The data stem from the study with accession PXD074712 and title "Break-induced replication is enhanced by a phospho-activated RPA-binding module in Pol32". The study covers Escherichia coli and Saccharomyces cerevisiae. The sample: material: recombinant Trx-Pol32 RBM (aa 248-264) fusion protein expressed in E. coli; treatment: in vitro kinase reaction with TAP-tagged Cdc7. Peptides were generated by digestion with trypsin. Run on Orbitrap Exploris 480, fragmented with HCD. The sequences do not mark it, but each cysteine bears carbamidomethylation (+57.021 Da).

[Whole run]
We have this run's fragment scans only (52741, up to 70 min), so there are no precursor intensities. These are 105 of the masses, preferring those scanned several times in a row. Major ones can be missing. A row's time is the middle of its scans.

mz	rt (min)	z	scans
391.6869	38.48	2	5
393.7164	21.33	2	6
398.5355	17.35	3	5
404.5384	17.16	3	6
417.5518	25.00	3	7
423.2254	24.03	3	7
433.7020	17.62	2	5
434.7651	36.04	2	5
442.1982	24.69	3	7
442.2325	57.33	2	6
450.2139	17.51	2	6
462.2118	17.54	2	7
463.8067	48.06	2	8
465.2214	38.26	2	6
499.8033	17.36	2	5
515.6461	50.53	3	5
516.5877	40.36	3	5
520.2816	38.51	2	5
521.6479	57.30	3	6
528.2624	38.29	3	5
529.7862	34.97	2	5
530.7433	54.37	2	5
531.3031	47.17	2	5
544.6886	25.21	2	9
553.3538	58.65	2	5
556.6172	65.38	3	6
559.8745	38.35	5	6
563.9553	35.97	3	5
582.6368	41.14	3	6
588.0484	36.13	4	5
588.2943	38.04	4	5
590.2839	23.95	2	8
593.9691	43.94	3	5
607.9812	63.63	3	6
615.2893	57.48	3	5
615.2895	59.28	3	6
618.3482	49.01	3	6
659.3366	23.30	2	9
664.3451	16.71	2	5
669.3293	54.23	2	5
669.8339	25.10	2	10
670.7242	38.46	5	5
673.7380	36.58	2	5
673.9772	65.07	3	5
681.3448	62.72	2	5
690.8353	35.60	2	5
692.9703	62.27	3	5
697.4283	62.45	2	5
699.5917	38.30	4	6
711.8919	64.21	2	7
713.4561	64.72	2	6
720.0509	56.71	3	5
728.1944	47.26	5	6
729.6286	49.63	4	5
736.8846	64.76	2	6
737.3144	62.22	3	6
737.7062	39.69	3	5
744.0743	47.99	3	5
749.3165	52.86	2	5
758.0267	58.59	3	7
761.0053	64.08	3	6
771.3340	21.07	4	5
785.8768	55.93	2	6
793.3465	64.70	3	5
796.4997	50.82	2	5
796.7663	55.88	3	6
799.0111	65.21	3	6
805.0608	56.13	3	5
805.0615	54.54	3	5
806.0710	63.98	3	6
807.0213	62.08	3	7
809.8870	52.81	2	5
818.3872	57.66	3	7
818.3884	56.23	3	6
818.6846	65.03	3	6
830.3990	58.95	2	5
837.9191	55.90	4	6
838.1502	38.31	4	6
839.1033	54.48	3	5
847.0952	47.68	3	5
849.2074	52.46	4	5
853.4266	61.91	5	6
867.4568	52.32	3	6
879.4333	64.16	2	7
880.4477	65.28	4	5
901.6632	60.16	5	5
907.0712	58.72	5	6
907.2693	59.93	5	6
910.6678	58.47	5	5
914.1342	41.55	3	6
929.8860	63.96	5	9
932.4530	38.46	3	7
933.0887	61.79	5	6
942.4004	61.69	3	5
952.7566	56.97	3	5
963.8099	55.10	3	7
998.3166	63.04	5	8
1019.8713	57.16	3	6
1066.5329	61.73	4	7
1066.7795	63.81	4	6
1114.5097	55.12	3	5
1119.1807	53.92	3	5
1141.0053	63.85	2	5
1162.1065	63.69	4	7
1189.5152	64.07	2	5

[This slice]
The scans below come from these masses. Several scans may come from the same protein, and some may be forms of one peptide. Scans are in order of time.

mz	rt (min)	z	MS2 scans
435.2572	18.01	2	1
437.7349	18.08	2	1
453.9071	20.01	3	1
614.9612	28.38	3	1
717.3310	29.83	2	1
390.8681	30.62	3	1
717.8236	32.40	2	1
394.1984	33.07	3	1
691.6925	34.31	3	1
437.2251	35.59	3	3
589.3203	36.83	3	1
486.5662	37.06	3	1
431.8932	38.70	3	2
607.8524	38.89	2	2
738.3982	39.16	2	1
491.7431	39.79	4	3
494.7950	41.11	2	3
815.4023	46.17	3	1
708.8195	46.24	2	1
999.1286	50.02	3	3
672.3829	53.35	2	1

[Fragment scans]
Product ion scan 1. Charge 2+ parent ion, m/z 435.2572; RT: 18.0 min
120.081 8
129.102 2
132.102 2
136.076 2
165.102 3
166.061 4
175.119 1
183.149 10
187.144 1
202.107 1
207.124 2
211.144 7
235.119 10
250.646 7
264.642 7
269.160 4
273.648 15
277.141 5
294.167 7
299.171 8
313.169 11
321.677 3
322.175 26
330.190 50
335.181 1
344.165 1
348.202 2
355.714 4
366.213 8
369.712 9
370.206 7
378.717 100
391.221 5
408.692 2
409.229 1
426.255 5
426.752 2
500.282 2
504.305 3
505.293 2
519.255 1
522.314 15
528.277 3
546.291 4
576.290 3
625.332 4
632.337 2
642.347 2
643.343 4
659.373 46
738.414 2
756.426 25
Call: LPHRPHL [99%]
Source protein: Aerobic glycerol-3-phosphate dehydrogenase (glpD, P13035)
Annotated peaks: 132.102 y1, 183.149 a2, 207.124 internal PH-CO, 211.144 b2, 235.119 internal PH, 269.160 y2, 294.167 internal HR, 321.677 y5-NH3++, 330.190 y5++, 348.202 b3, 366.213 y3, 369.712 b6++, 370.206 y6-NH3++, 378.717 y6++, 391.221 internal PHR, 426.255 prec-H2O++, 504.305 b4, 505.293 y4-NH3, 522.314 y4, 528.277 internal HRPH, 625.332 internal PHRPH, 642.347 y5-NH3, 659.373 y5, 738.414 b6, 756.426 y6

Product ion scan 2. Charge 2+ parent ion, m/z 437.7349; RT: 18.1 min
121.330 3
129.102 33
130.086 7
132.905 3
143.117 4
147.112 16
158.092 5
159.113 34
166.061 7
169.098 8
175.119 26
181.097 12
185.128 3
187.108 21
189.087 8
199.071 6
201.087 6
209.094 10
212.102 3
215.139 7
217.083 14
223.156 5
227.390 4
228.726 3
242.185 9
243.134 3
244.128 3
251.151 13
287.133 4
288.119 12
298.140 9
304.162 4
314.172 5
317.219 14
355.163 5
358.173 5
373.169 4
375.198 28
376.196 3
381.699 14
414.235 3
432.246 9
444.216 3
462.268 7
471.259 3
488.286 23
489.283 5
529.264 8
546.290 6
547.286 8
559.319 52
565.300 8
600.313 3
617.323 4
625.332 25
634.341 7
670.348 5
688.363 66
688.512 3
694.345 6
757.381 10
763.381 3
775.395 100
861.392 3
Call: VSEALAER [99%]
Source protein: Aerobic glycerol-3-phosphate dehydrogenase (glpD, P13035)
Annotated peaks: 158.092 y1-NH3, 159.113 a2, 169.098 b2-H2O, 175.119 y1, 185.128 internal AL, 187.108 b2, 189.087 internal SE-CO, 199.071 internal SE-H2O, 201.087 internal EA, 217.083 internal SE, 287.133 y2-NH3, 288.119 internal SEA, 298.140 b3-H2O, 304.162 y2, 314.172 internal EAL, 358.173 y3-NH3, 375.198 y3, 471.259 y4-NH3, 488.286 y4, 559.319 y5, 670.348 y6-H2O, 688.363 y6, 757.381 y7-H2O, 775.395 y7

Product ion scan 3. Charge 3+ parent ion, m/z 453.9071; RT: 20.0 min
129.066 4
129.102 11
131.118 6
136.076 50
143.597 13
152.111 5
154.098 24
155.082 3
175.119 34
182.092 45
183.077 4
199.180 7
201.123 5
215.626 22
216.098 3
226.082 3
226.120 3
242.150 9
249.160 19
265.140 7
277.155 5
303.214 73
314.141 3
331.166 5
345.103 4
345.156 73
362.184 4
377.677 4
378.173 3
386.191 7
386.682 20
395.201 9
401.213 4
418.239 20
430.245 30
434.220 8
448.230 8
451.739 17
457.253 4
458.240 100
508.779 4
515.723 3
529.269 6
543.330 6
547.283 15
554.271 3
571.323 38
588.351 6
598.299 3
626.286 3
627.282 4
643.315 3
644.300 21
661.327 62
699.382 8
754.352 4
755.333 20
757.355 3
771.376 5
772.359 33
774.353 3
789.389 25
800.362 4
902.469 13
Call: none found

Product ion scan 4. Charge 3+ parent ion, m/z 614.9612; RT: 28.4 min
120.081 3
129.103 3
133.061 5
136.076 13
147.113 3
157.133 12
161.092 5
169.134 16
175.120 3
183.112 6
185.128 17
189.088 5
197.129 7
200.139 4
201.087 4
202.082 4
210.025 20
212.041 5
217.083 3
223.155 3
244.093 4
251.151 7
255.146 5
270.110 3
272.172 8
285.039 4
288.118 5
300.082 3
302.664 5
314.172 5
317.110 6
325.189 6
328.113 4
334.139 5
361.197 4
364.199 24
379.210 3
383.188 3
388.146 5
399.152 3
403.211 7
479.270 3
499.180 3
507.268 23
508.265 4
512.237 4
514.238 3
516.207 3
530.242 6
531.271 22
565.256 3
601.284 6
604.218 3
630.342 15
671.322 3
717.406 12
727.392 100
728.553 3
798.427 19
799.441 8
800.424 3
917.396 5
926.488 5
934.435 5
Call: LAESEASNDQAPVQMPR [99%]
Source protein: Z-ring associated protein G (zapG, P0ADW5)
Annotated peaks: 157.133 a2, 169.134 internal PV-CO, 175.120 y1, 185.128 b2, 189.088 internal ES-CO, 197.129 internal PV, 201.087 internal AE, 202.082 internal SN, 217.083 internal ES, 244.093 internal DQ, 255.146 y2-NH3, 270.110 internal AES-H2O, 272.172 y2, 288.118 internal AES, 314.172 b3, 317.110 internal SND, 325.189 internal PVQ, 364.199 y6++, 383.188 b4-H2O, 388.146 internal ASND, 403.211 y3, 512.237 b5-H2O, 514.238 y4-NH3, 530.242 b5, 531.271 y4, 601.284 b6, 630.342 y5, 727.392 y6, 798.427 y7, 917.396 b9, 926.488 y8

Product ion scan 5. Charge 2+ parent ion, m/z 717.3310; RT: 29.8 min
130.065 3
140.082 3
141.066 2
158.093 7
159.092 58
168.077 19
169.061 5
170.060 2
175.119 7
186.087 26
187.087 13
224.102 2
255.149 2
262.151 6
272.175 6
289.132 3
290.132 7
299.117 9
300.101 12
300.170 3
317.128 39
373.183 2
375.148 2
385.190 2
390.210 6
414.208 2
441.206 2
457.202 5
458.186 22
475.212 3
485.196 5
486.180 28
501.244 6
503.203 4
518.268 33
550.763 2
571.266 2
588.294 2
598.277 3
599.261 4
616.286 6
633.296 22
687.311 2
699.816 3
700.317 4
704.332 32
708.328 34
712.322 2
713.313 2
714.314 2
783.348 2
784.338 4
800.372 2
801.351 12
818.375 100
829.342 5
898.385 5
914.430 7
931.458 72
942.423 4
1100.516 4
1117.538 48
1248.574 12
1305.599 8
Call: QGMWLNADQQSR [99%]
Source protein: Aerobic glycerol-3-phosphate dehydrogenase (glpD, P13035)
Annotated peaks: 158.093 a2, 159.092 Imm-W, 168.077 b2-H2O, 169.061 b2-NH3, 175.119 y1, 186.087 b2, 262.151 y2, 272.175 internal WL-CO, 289.132 a3, 299.117 b3-H2O, 300.101 b3-NH3, 300.170 internal WL, 317.128 b3, 373.183 y3-NH3, 375.148 internal GMW, 390.210 y3, 475.212 a4, 485.196 b4-H2O, 486.180 b4-NH3, 501.244 y4-NH3, 503.203 b4, 518.268 y4, 550.763 y9-NH3++, 588.294 a5, 598.277 b5-H2O, 599.261 b5-NH3, 616.286 b5, 633.296 y5, 687.311 y6-NH3, 704.332 y6, 708.328 prec-H2O++, 712.322 b6-H2O, 713.313 b6-NH3, 784.338 b7-NH3, 801.351 y7-NH3, 818.375 y7, 898.385 b8-H2O, 914.430 y8-NH3, 931.458 y8, 1100.516 y9-NH3, 1117.538 y9, 1248.574 y10, 1305.599 y11

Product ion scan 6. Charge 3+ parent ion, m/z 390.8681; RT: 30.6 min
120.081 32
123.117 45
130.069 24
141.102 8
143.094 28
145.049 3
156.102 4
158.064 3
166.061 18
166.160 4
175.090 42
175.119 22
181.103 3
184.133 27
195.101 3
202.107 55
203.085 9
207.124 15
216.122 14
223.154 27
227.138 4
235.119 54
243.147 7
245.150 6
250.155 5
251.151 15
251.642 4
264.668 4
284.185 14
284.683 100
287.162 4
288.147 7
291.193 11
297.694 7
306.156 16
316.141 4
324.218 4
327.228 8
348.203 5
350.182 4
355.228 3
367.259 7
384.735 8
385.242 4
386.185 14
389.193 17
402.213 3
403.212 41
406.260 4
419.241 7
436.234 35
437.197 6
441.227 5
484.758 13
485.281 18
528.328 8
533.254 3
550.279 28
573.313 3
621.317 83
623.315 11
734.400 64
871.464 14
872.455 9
Call: MAPHIAFPMR [99%]
Source protein: Aerobic glycerol-3-phosphate dehydrogenase (glpD, P13035)
Annotated peaks: 120.081 Imm-F, 175.090 a2, 175.119 y1, 202.107 y3++, 203.085 b2, 207.124 internal PH-CO, 223.154 internal HI-CO, 235.119 internal PH, 251.151 internal HI, 288.147 y2-H2O, 306.156 y2, 348.203 internal PHI, 386.185 y3-NH3, 403.212 y3, 419.241 internal APHI, 436.234 y7++, 437.197 b4, 484.758 y8++, 533.254 y4-NH3, 550.279 b5, 621.317 b6, 734.400 y6, 871.464 y7

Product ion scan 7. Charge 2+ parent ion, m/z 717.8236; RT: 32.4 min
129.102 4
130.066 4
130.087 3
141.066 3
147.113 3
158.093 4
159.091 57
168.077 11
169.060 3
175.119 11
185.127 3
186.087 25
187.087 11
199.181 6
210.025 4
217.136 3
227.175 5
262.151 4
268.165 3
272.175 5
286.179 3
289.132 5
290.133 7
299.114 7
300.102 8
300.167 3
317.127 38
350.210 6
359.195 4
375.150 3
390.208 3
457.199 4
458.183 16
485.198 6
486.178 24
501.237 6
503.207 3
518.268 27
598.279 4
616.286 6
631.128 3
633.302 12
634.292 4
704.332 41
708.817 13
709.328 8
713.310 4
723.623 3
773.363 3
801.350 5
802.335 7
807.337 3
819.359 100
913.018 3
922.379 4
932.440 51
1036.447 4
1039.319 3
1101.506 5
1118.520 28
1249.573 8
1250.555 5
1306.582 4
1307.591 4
Compared with scan 5, the neutral mass is about 0.99 Da heavier. The peaks in common include that scan's b3, b4, b5, y1, y2, y3, y4 and y6. Moved by the same mass: that scan's y7 to 819.359, y8 to 932.440, y9 to 1118.520, y10 to 1249.573, y11 to 1306.582.
Call: QGMWLN[+0.9840]ADQQSR [99%]
Source protein: Aerobic glycerol-3-phosphate dehydrogenase (glpD, P13035)
Annotated peaks: 158.093 a2, 159.091 Imm-W, 168.077 b2-H2O, 169.060 b2-NH3, 175.119 y1, 186.087 b2, 262.151 y2, 289.132 a3, 299.114 b3-H2O, 300.102 b3-NH3, 317.127 b3, 375.150 internal GMW, 390.208 y3, 485.198 b4-H2O, 486.178 b4-NH3, 501.237 y4-NH3, 503.207 b4, 518.268 y4, 598.279 b5-H2O, 616.286 b5, 704.332 y6, 708.817 prec-H2O++, 713.310 b6-H2O, 801.350 y7-H2O, 802.335 y7-NH3, 819.359 y7, 932.440 y8, 1118.520 y9, 1249.573 y10, 1306.582 y11, 1307.591 y11 M+1

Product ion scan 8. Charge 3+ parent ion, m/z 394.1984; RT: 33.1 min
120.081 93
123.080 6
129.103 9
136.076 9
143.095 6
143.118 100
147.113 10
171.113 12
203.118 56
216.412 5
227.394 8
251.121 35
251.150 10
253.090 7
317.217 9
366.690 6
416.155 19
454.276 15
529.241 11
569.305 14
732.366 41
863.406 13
Call: GLFMYDHLGK [99%]
Source protein: Aerobic glycerol-3-phosphate dehydrogenase (glpD, P13035)
Annotated peaks: 120.081 Imm-F, 129.103 y1-H2O, 136.076 Imm-Y, 143.118 a2, 147.113 y1, 171.113 b2, 251.150 internal HL, 253.090 internal DH, 317.217 y3, 366.690 y6++, 416.155 internal YDH, 454.276 y4, 529.241 internal YDHL, 569.305 y5, 732.366 y6, 863.406 y7

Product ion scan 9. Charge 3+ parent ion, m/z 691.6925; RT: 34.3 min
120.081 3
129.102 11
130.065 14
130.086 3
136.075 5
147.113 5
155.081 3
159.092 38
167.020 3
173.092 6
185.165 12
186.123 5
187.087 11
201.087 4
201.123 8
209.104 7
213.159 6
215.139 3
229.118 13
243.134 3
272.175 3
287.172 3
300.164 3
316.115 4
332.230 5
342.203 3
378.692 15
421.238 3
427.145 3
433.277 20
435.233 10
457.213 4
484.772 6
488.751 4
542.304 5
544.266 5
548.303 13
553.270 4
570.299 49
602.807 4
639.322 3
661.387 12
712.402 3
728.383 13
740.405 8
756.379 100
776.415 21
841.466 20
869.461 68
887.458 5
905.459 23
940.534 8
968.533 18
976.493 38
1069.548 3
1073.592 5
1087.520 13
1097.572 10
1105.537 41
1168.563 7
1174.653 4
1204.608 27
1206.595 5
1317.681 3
Call: RENGLWIVEAEDIDTGKK [99%]
Source protein: Aerobic glycerol-3-phosphate dehydrogenase (glpD, P13035)
Annotated peaks: 129.102 y1-H2O, 130.086 y1-NH3, 147.113 y1, 159.092 Imm-W, 173.092 internal EA-CO, 185.165 internal IV-CO, 186.123 internal GK, 201.087 internal EA, 201.123 internal VE-CO, 213.159 internal IV, 229.118 internal VE, 287.172 internal TGK, 316.115 internal AED, 332.230 y3, 342.203 internal IVE, 378.692 b6++, 433.277 y4, 435.233 b7++, 457.213 b4, 484.772 b8++, 488.751 y9++, 542.304 a5, 544.266 y10-H2O++, 548.303 y5, 553.270 y10++, 570.299 b5, 602.807 y11++, 661.387 y6, 728.383 a6, 756.379 b6, 776.415 y7, 841.466 a7, 869.461 b7, 905.459 y8, 940.534 a8, 968.533 b8, 976.493 y9, 1087.520 y10-H2O, 1097.572 b9, 1105.537 y10, 1204.608 y11, 1317.681 y12

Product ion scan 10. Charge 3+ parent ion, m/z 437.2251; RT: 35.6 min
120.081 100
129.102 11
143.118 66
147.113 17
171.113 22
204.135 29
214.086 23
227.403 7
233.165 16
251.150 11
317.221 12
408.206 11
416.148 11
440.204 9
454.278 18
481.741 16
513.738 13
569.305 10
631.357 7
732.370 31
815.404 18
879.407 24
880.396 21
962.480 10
Relative to scan 8, the neutral mass is about 129.08 Da heavier. The peaks in common include scan 8's y1, y3, y4, y5 and y6.
Call: IGLFM[+15.9949]YDHLGK [99%]
Source protein: Aerobic glycerol-3-phosphate dehydrogenase (glpD, P13035)
Annotated peaks: 120.081 Imm-F, 129.102 y1-H2O, 143.118 a2, 147.113 y1, 171.113 b2, 204.135 y2, 251.150 internal HL, 317.221 y3, 408.206 y7-CH4SO++, 440.204 y7++, 454.278 y4, 481.741 y8-CH4SO++, 513.738 y8++, 569.305 y5, 732.370 y6, 815.404 y7-CH4SO, 879.407 y7, 962.480 y8-CH4SO

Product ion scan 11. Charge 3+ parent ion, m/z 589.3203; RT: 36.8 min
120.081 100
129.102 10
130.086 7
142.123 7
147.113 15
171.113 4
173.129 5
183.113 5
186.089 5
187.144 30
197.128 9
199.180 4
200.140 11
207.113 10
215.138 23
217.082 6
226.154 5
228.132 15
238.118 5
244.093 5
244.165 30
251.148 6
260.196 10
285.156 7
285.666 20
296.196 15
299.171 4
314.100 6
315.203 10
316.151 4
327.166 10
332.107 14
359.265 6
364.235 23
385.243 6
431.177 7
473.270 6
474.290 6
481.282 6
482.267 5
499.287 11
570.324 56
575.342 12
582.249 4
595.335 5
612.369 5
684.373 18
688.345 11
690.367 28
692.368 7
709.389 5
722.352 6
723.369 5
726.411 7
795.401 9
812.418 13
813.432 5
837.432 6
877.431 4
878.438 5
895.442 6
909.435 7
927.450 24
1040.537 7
Call: LTVANLNIDQNPGTAPK [75%]
Annotated peaks: 129.102 y1-H2O, 130.086 y1-NH3, 147.113 y1, 171.113 internal VA, 186.089 internal AN, 187.144 a2, 197.128 b2-H2O, 215.138 b2, 226.154 y2-H2O, 228.132 y5-H2O++, 244.093 internal DQ, 244.165 y2, 285.156 internal VAN, 285.666 y6++, 296.196 b3-H2O, 299.171 internal ANL, 315.203 y3, 327.166 internal PGTA, 385.243 b4, 473.270 y5, 481.282 b5-H2O, 499.287 b5, 570.324 y6, 612.369 b6, 684.373 y7, 709.389 b7-NH3, 726.411 b7, 795.401 y8-NH3, 812.418 y8, 909.435 y9-H2O, 927.450 y9, 1040.537 y10

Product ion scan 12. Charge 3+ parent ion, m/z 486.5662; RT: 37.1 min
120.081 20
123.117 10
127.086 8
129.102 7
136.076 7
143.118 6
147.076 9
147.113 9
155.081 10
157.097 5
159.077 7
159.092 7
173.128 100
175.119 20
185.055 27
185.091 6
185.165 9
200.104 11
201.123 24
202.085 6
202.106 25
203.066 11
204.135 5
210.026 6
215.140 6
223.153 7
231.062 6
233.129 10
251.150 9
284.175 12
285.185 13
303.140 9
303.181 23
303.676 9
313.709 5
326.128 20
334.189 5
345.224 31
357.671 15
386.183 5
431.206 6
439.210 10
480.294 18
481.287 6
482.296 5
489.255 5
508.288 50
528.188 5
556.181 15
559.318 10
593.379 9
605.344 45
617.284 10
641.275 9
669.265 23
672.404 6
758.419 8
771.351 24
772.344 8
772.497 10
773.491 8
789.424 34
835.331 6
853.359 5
Call: DDGMHLPSPYGIR [99%]
Source protein: Aerobic glycerol-3-phosphate dehydrogenase (glpD, P13035)
Annotated peaks: 136.076 Imm-Y, 175.119 y1, 203.066 a2, 231.062 b2, 326.128 b6-H2O++, 345.224 y3, 439.210 internal GMHL, 508.288 y4, 528.188 a5, 556.181 b5, 605.344 y5, 641.275 a6, 669.265 b6, 789.424 y7, 835.331 b8-H2O, 853.359 b8

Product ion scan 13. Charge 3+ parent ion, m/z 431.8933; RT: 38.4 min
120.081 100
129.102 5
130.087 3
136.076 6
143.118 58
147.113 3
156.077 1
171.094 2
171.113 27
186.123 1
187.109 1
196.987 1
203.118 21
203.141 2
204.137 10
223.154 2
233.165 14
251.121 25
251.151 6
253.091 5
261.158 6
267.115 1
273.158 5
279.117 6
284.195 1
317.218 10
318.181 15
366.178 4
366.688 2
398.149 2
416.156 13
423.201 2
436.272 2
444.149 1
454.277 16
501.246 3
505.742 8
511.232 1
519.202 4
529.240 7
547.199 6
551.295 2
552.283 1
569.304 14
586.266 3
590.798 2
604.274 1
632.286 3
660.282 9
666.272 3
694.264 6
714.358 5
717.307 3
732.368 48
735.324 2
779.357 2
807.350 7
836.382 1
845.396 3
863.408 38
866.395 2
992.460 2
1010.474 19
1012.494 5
Against scan 10, the neutral mass is about 16.00 Da lighter. The peaks in common include that scan's b2, y1, y2, y3, y4, y5 and y6. Shifted by that mass, divided by the ion's charge: that scan's y7 to 863.408, y8++ to 505.742.
Call: IGLFMYDHLGK [99%]
Source protein: Aerobic glycerol-3-phosphate dehydrogenase (glpD, P13035)
Annotated peaks: 120.081 Imm-F, 129.102 y1-H2O, 130.087 y1-NH3, 136.076 Imm-Y, 143.118 a2, 147.113 y1, 171.113 b2, 186.123 y2-H2O, 187.109 y2-NH3, 204.137 y2, 223.154 internal HL-CO, 233.165 internal LF-CO, 251.121 internal FM-CO, 251.151 internal HL, 253.091 internal DH, 261.158 internal LF, 279.117 internal FM, 284.195 b3, 317.218 y3, 318.181 internal GLF, 366.178 internal DHL, 366.688 y6++, 416.156 internal YDH, 423.201 y7-H2O++, 454.277 y4, 505.742 y8++, 529.240 internal YDHL, 547.199 internal MYDH, 551.295 y5-H2O, 552.283 y5-NH3, 569.304 y5, 590.798 y10++, 714.358 y6-H2O, 732.368 y6, 845.396 y7-H2O, 863.408 y7, 992.460 y8-H2O, 1010.474 y8

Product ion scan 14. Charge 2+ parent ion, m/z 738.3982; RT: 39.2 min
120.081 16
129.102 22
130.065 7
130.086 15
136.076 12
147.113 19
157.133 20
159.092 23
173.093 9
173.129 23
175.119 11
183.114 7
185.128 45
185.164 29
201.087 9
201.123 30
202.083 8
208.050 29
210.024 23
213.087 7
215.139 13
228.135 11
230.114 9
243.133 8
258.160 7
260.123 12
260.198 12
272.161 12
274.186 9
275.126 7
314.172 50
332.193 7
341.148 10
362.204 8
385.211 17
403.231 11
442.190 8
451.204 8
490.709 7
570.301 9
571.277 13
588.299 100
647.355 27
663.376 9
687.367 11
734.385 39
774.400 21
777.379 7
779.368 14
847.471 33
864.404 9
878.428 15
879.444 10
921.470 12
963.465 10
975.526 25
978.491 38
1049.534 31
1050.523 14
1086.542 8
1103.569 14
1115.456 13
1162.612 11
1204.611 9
Call: SLATQQLSPFEVR [99%]
Source protein: Melibiose operon regulatory protein (melR, P0ACH8)
Annotated peaks: 120.081 Imm-F, 173.129 a2, 175.119 y1, 183.114 b2-H2O, 201.123 b2, 272.161 b3, 274.186 y2, 403.231 y3, 647.355 y5, 734.385 y6, 847.471 y7, 975.526 y8, 1103.569 y9

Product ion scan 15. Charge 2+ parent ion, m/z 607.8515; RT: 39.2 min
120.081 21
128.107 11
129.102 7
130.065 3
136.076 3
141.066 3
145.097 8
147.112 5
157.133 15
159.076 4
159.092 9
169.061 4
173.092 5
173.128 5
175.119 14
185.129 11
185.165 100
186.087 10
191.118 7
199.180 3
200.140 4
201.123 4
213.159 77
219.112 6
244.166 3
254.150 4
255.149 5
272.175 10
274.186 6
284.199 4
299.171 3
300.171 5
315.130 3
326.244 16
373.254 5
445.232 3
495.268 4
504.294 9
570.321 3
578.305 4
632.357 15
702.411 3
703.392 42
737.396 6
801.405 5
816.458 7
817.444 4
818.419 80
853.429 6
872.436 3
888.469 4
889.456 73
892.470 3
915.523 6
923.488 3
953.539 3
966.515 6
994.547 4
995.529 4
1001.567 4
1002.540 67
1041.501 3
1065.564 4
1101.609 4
Call: LVLAN[+0.9840]AQMVVR [99%]
Source protein: Aerobic glycerol-3-phosphate dehydrogenase (glpD, P13035)
Annotated peaks: 157.133 internal LA-CO, 175.119 y1, 185.129 internal LA, 185.165 a2, 213.159 b2, 274.186 y2, 284.199 internal VLA, 315.130 internal N[+0.9840]AQ, 326.244 b3, 373.254 y3, 445.232 y8++, 504.294 y4, 632.357 y5, 703.392 y6, 818.419 y7, 872.436 y8-NH3, 889.456 y8, 1002.540 y9, 1101.609 y10

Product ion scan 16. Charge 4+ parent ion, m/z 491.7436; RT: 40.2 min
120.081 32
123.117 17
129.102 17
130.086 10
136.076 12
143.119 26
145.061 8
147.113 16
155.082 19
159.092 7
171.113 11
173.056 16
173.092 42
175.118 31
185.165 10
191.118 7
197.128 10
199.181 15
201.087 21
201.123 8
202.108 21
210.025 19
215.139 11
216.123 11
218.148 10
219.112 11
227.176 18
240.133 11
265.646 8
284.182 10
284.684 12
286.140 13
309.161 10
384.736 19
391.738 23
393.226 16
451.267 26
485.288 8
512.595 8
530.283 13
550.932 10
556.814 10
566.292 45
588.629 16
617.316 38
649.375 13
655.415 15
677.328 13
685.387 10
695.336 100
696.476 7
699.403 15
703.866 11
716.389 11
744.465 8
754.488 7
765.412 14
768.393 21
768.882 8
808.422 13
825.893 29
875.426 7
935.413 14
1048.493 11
Call: AELDEYREELVSHFAR [99%]
Source protein: Z-ring associated protein G (zapG, P0ADW5)
Annotated peaks: 120.081 Imm-F, 136.076 Imm-Y, 173.092 a2, 175.118 y1, 191.118 internal FA-CO, 201.087 b2, 219.112 internal FA, 265.646 y4++, 309.161 y5++, 393.226 y3, 512.595 y12+++, 530.283 y4, 550.932 y13+++, 588.629 y14+++, 617.316 y5, 695.336 y11-NH3++, 703.866 y11++, 716.389 y6, 768.393 y12++, 825.893 y13++
Further peaks fit a co-eluting peptide: DGLEDYIR (2+, m/z 490.74): 173.056 b2, 286.140 b3, 451.267 y3, 566.292 y4, 808.422 y6

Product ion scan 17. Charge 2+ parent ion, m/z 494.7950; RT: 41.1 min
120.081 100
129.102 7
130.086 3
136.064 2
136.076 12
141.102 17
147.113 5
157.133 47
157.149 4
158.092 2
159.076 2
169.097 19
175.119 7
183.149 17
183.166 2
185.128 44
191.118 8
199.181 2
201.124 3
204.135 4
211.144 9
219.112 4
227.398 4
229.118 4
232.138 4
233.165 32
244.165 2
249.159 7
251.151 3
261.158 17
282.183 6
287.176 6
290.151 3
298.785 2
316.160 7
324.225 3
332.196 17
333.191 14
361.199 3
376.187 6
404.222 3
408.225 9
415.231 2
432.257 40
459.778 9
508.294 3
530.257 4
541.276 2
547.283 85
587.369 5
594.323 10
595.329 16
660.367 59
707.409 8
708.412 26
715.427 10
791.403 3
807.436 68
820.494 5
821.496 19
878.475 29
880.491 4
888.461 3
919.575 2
Call: APLLSVFGGK [99%]
Source protein: Aerobic glycerol-3-phosphate dehydrogenase (glpD, P13035)
Annotated peaks: 120.081 Imm-F, 129.102 y1-H2O, 130.086 y1-NH3, 141.102 a2, 147.113 y1, 169.097 b2, 204.135 y2, 261.158 y3, 282.183 b3, 408.225 y4, 594.323 y6, 707.409 y7, 820.494 y8

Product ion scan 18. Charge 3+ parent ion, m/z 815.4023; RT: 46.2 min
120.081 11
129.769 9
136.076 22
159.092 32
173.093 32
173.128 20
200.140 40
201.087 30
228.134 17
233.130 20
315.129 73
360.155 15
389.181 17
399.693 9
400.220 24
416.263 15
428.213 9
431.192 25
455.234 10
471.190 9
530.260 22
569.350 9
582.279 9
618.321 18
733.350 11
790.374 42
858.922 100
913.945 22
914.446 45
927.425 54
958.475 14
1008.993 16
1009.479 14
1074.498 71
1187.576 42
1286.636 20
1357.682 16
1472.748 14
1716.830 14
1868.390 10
Call: AENITAQPFDAVIFHGDSDQLR [99%]
Source protein: Bifunctional protein PutA (putA, P09546)
Annotated peaks: 120.081 Imm-F, 173.093 a2, 200.140 internal NI-CO, 201.087 b2, 228.134 internal NI, 315.129 b3, 360.155 internal PFD, 400.220 a4, 416.263 y3, 428.213 b4, 431.192 internal PFDA, 530.260 internal PFDAV, 582.279 b6-H2O, 618.321 y5, 733.350 y6, 790.374 y7, 858.922 y15++, 913.945 b17++, 914.446 y16-NH3++, 927.425 y8, 958.475 y17++, 1008.993 y18++, 1074.498 y9, 1187.576 y10, 1286.636 y11, 1357.682 y12, 1716.830 y15

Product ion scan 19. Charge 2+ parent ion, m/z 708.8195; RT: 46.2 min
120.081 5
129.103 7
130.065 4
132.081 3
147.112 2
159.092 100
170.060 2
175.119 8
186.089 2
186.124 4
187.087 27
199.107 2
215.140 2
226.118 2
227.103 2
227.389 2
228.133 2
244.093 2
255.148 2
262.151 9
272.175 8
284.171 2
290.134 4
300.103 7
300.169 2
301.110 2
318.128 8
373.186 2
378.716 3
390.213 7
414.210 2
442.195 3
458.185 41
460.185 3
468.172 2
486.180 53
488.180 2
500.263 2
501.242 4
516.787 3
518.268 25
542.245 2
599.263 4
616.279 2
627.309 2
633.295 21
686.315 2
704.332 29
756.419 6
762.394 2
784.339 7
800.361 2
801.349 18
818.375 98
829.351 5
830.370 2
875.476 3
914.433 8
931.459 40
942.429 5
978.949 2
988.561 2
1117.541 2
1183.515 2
Compared with scan 5, the neutral mass is about 17.02 Da lighter. The peaks in common include scan 5's y2, y3, y4, y5, y6, y7, y8 and y9. Shifted by that mass: that scan's b3 to 300.103, b4 to 486.180, b5 to 599.263.
Call: [-17.0265]-QGMWLNADQQSR [99%]
Source protein: Aerobic glycerol-3-phosphate dehydrogenase (glpD, P13035)
Annotated peaks: 159.092 Imm-W, 175.119 y1, 186.089 internal NA, 228.133 internal LN, 244.093 internal DQ, 262.151 y2, 272.175 internal WL-CO, 290.134 internal MW-CO, 300.103 b3, 300.169 internal WL, 318.128 internal MW, 373.186 y3-NH3, 390.213 y3, 414.210 internal WLN, 458.185 a4, 468.172 b4-H2O, 486.180 b4, 500.263 y4-H2O, 501.242 y4-NH3, 518.268 y4, 599.263 b5, 633.295 y5, 686.315 y6-H2O, 704.332 y6, 784.339 b7, 800.361 y7-H2O, 801.349 y7-NH3, 818.375 y7, 914.433 y8-NH3, 931.459 y8, 1117.541 y9

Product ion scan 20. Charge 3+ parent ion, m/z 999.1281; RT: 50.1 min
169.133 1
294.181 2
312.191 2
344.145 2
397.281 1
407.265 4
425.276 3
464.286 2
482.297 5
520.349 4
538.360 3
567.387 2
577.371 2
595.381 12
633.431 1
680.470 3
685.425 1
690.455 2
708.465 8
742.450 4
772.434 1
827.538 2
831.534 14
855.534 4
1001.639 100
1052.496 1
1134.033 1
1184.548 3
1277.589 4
Call: DDIVWTYSGVRPLCDDESDSPQAITR [60%]
Source protein: Aerobic glycerol-3-phosphate dehydrogenase (glpD, P13035), if the peptide is right
Annotated peaks: 344.145 b3, 772.434 y7

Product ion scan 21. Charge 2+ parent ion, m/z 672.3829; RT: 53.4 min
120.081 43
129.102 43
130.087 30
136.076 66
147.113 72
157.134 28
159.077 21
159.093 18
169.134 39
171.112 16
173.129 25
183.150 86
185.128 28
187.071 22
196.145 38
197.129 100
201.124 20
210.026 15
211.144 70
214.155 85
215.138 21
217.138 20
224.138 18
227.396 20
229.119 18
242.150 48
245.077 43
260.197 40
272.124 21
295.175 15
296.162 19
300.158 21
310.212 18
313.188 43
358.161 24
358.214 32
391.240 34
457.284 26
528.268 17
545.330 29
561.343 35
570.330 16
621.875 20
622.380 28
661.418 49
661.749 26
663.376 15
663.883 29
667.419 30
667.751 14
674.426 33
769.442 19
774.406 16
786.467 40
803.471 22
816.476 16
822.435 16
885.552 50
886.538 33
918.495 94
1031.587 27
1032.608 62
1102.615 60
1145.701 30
Call: QLAIDEIGLMLK [99%]
Source protein: Melibiose operon regulatory protein (melR, P0ACH8)
Annotated peaks: 129.102 y1-H2O, 130.087 y1-NH3, 147.113 y1, 214.155 a2, 224.138 b2-H2O, 242.150 b2, 260.197 y2, 295.175 b3-H2O, 296.162 b3-NH3, 300.158 internal AID, 313.188 b3, 358.161 internal IDE, 358.214 internal LML, 391.240 y3, 561.343 y5, 663.376 prec-H2O++, 663.883 prec-NH3++, 674.426 y6, 803.471 y7, 822.435 b8-H2O, 918.495 y8, 1031.587 y9, 1102.615 y10
Further peaks fit a co-eluting peptide: VPLFVQIGEVIK (2+, m/z 671.41): 197.129 b2, 310.212 b3, 457.284 b4, 545.330 y5, 1032.608 y9, 1145.701 y10

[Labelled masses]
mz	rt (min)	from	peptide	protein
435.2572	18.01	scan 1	LPHRPHL	glpD
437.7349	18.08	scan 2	VSEALAER	glpD
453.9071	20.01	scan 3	unassigned	-
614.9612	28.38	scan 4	LAESEASNDQAPVQMPR	zapG
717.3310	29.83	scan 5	QGMWLNADQQSR	glpD
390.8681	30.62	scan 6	MAPHIAFPMR	glpD
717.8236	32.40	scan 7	QGMWLN[+0.9840]ADQQSR	glpD
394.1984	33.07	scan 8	GLFMYDHLGK	glpD
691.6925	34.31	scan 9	RENGLWIVEAEDIDTGKK	glpD
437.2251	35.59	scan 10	IGLFM[+15.9949]YDHLGK	glpD
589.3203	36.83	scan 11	LTVANLNIDQNPGTAPK (uncertain)	-
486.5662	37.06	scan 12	DDGMHLPSPYGIR	glpD
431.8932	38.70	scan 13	IGLFMYDHLGK	glpD
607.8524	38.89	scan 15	LVLAN[+0.9840]AQMVVR	glpD
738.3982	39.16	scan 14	SLATQQLSPFEVR	melR
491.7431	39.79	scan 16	AELDEYREELVSHFAR	zapG
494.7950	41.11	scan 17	APLLSVFGGK	glpD
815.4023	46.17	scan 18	AENITAQPFDAVIFHGDSDQLR	putA
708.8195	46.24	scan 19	[-17.0265]-QGMWLNADQQSR	glpD
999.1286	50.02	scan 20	DDIVWTYSGVRPLCDDESDSPQAITR (uncertain)	glpD, if the peptide is right
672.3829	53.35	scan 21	QLAIDEIGLMLK	melR

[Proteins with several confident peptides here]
- Scans 1, 2, 5, 6, 7, 8, 9, 10, 12, 13, 15, 17 and 19: 10 peptides of Aerobic glycerol-3-phosphate dehydrogenase (glpD, P13035). These scans cover residues 64-71, 77-86, 89-95, 103-113, 151-161, 177-194, 215-227, 345-354 and 473-484 of its 501 residues. Scan 20 may belong here too.
- Scans 4 and 16: 2 peptides of Z-ring associated protein G (zapG, P0ADW5). These scans cover residues 43-58 and 99-115 of its 132 residues.
- Scans 14 and 21: 2 peptides of Melibiose operon regulatory protein (melR, P0ACH8). These scans cover residues 124-136 and 151-162 of its 302 residues.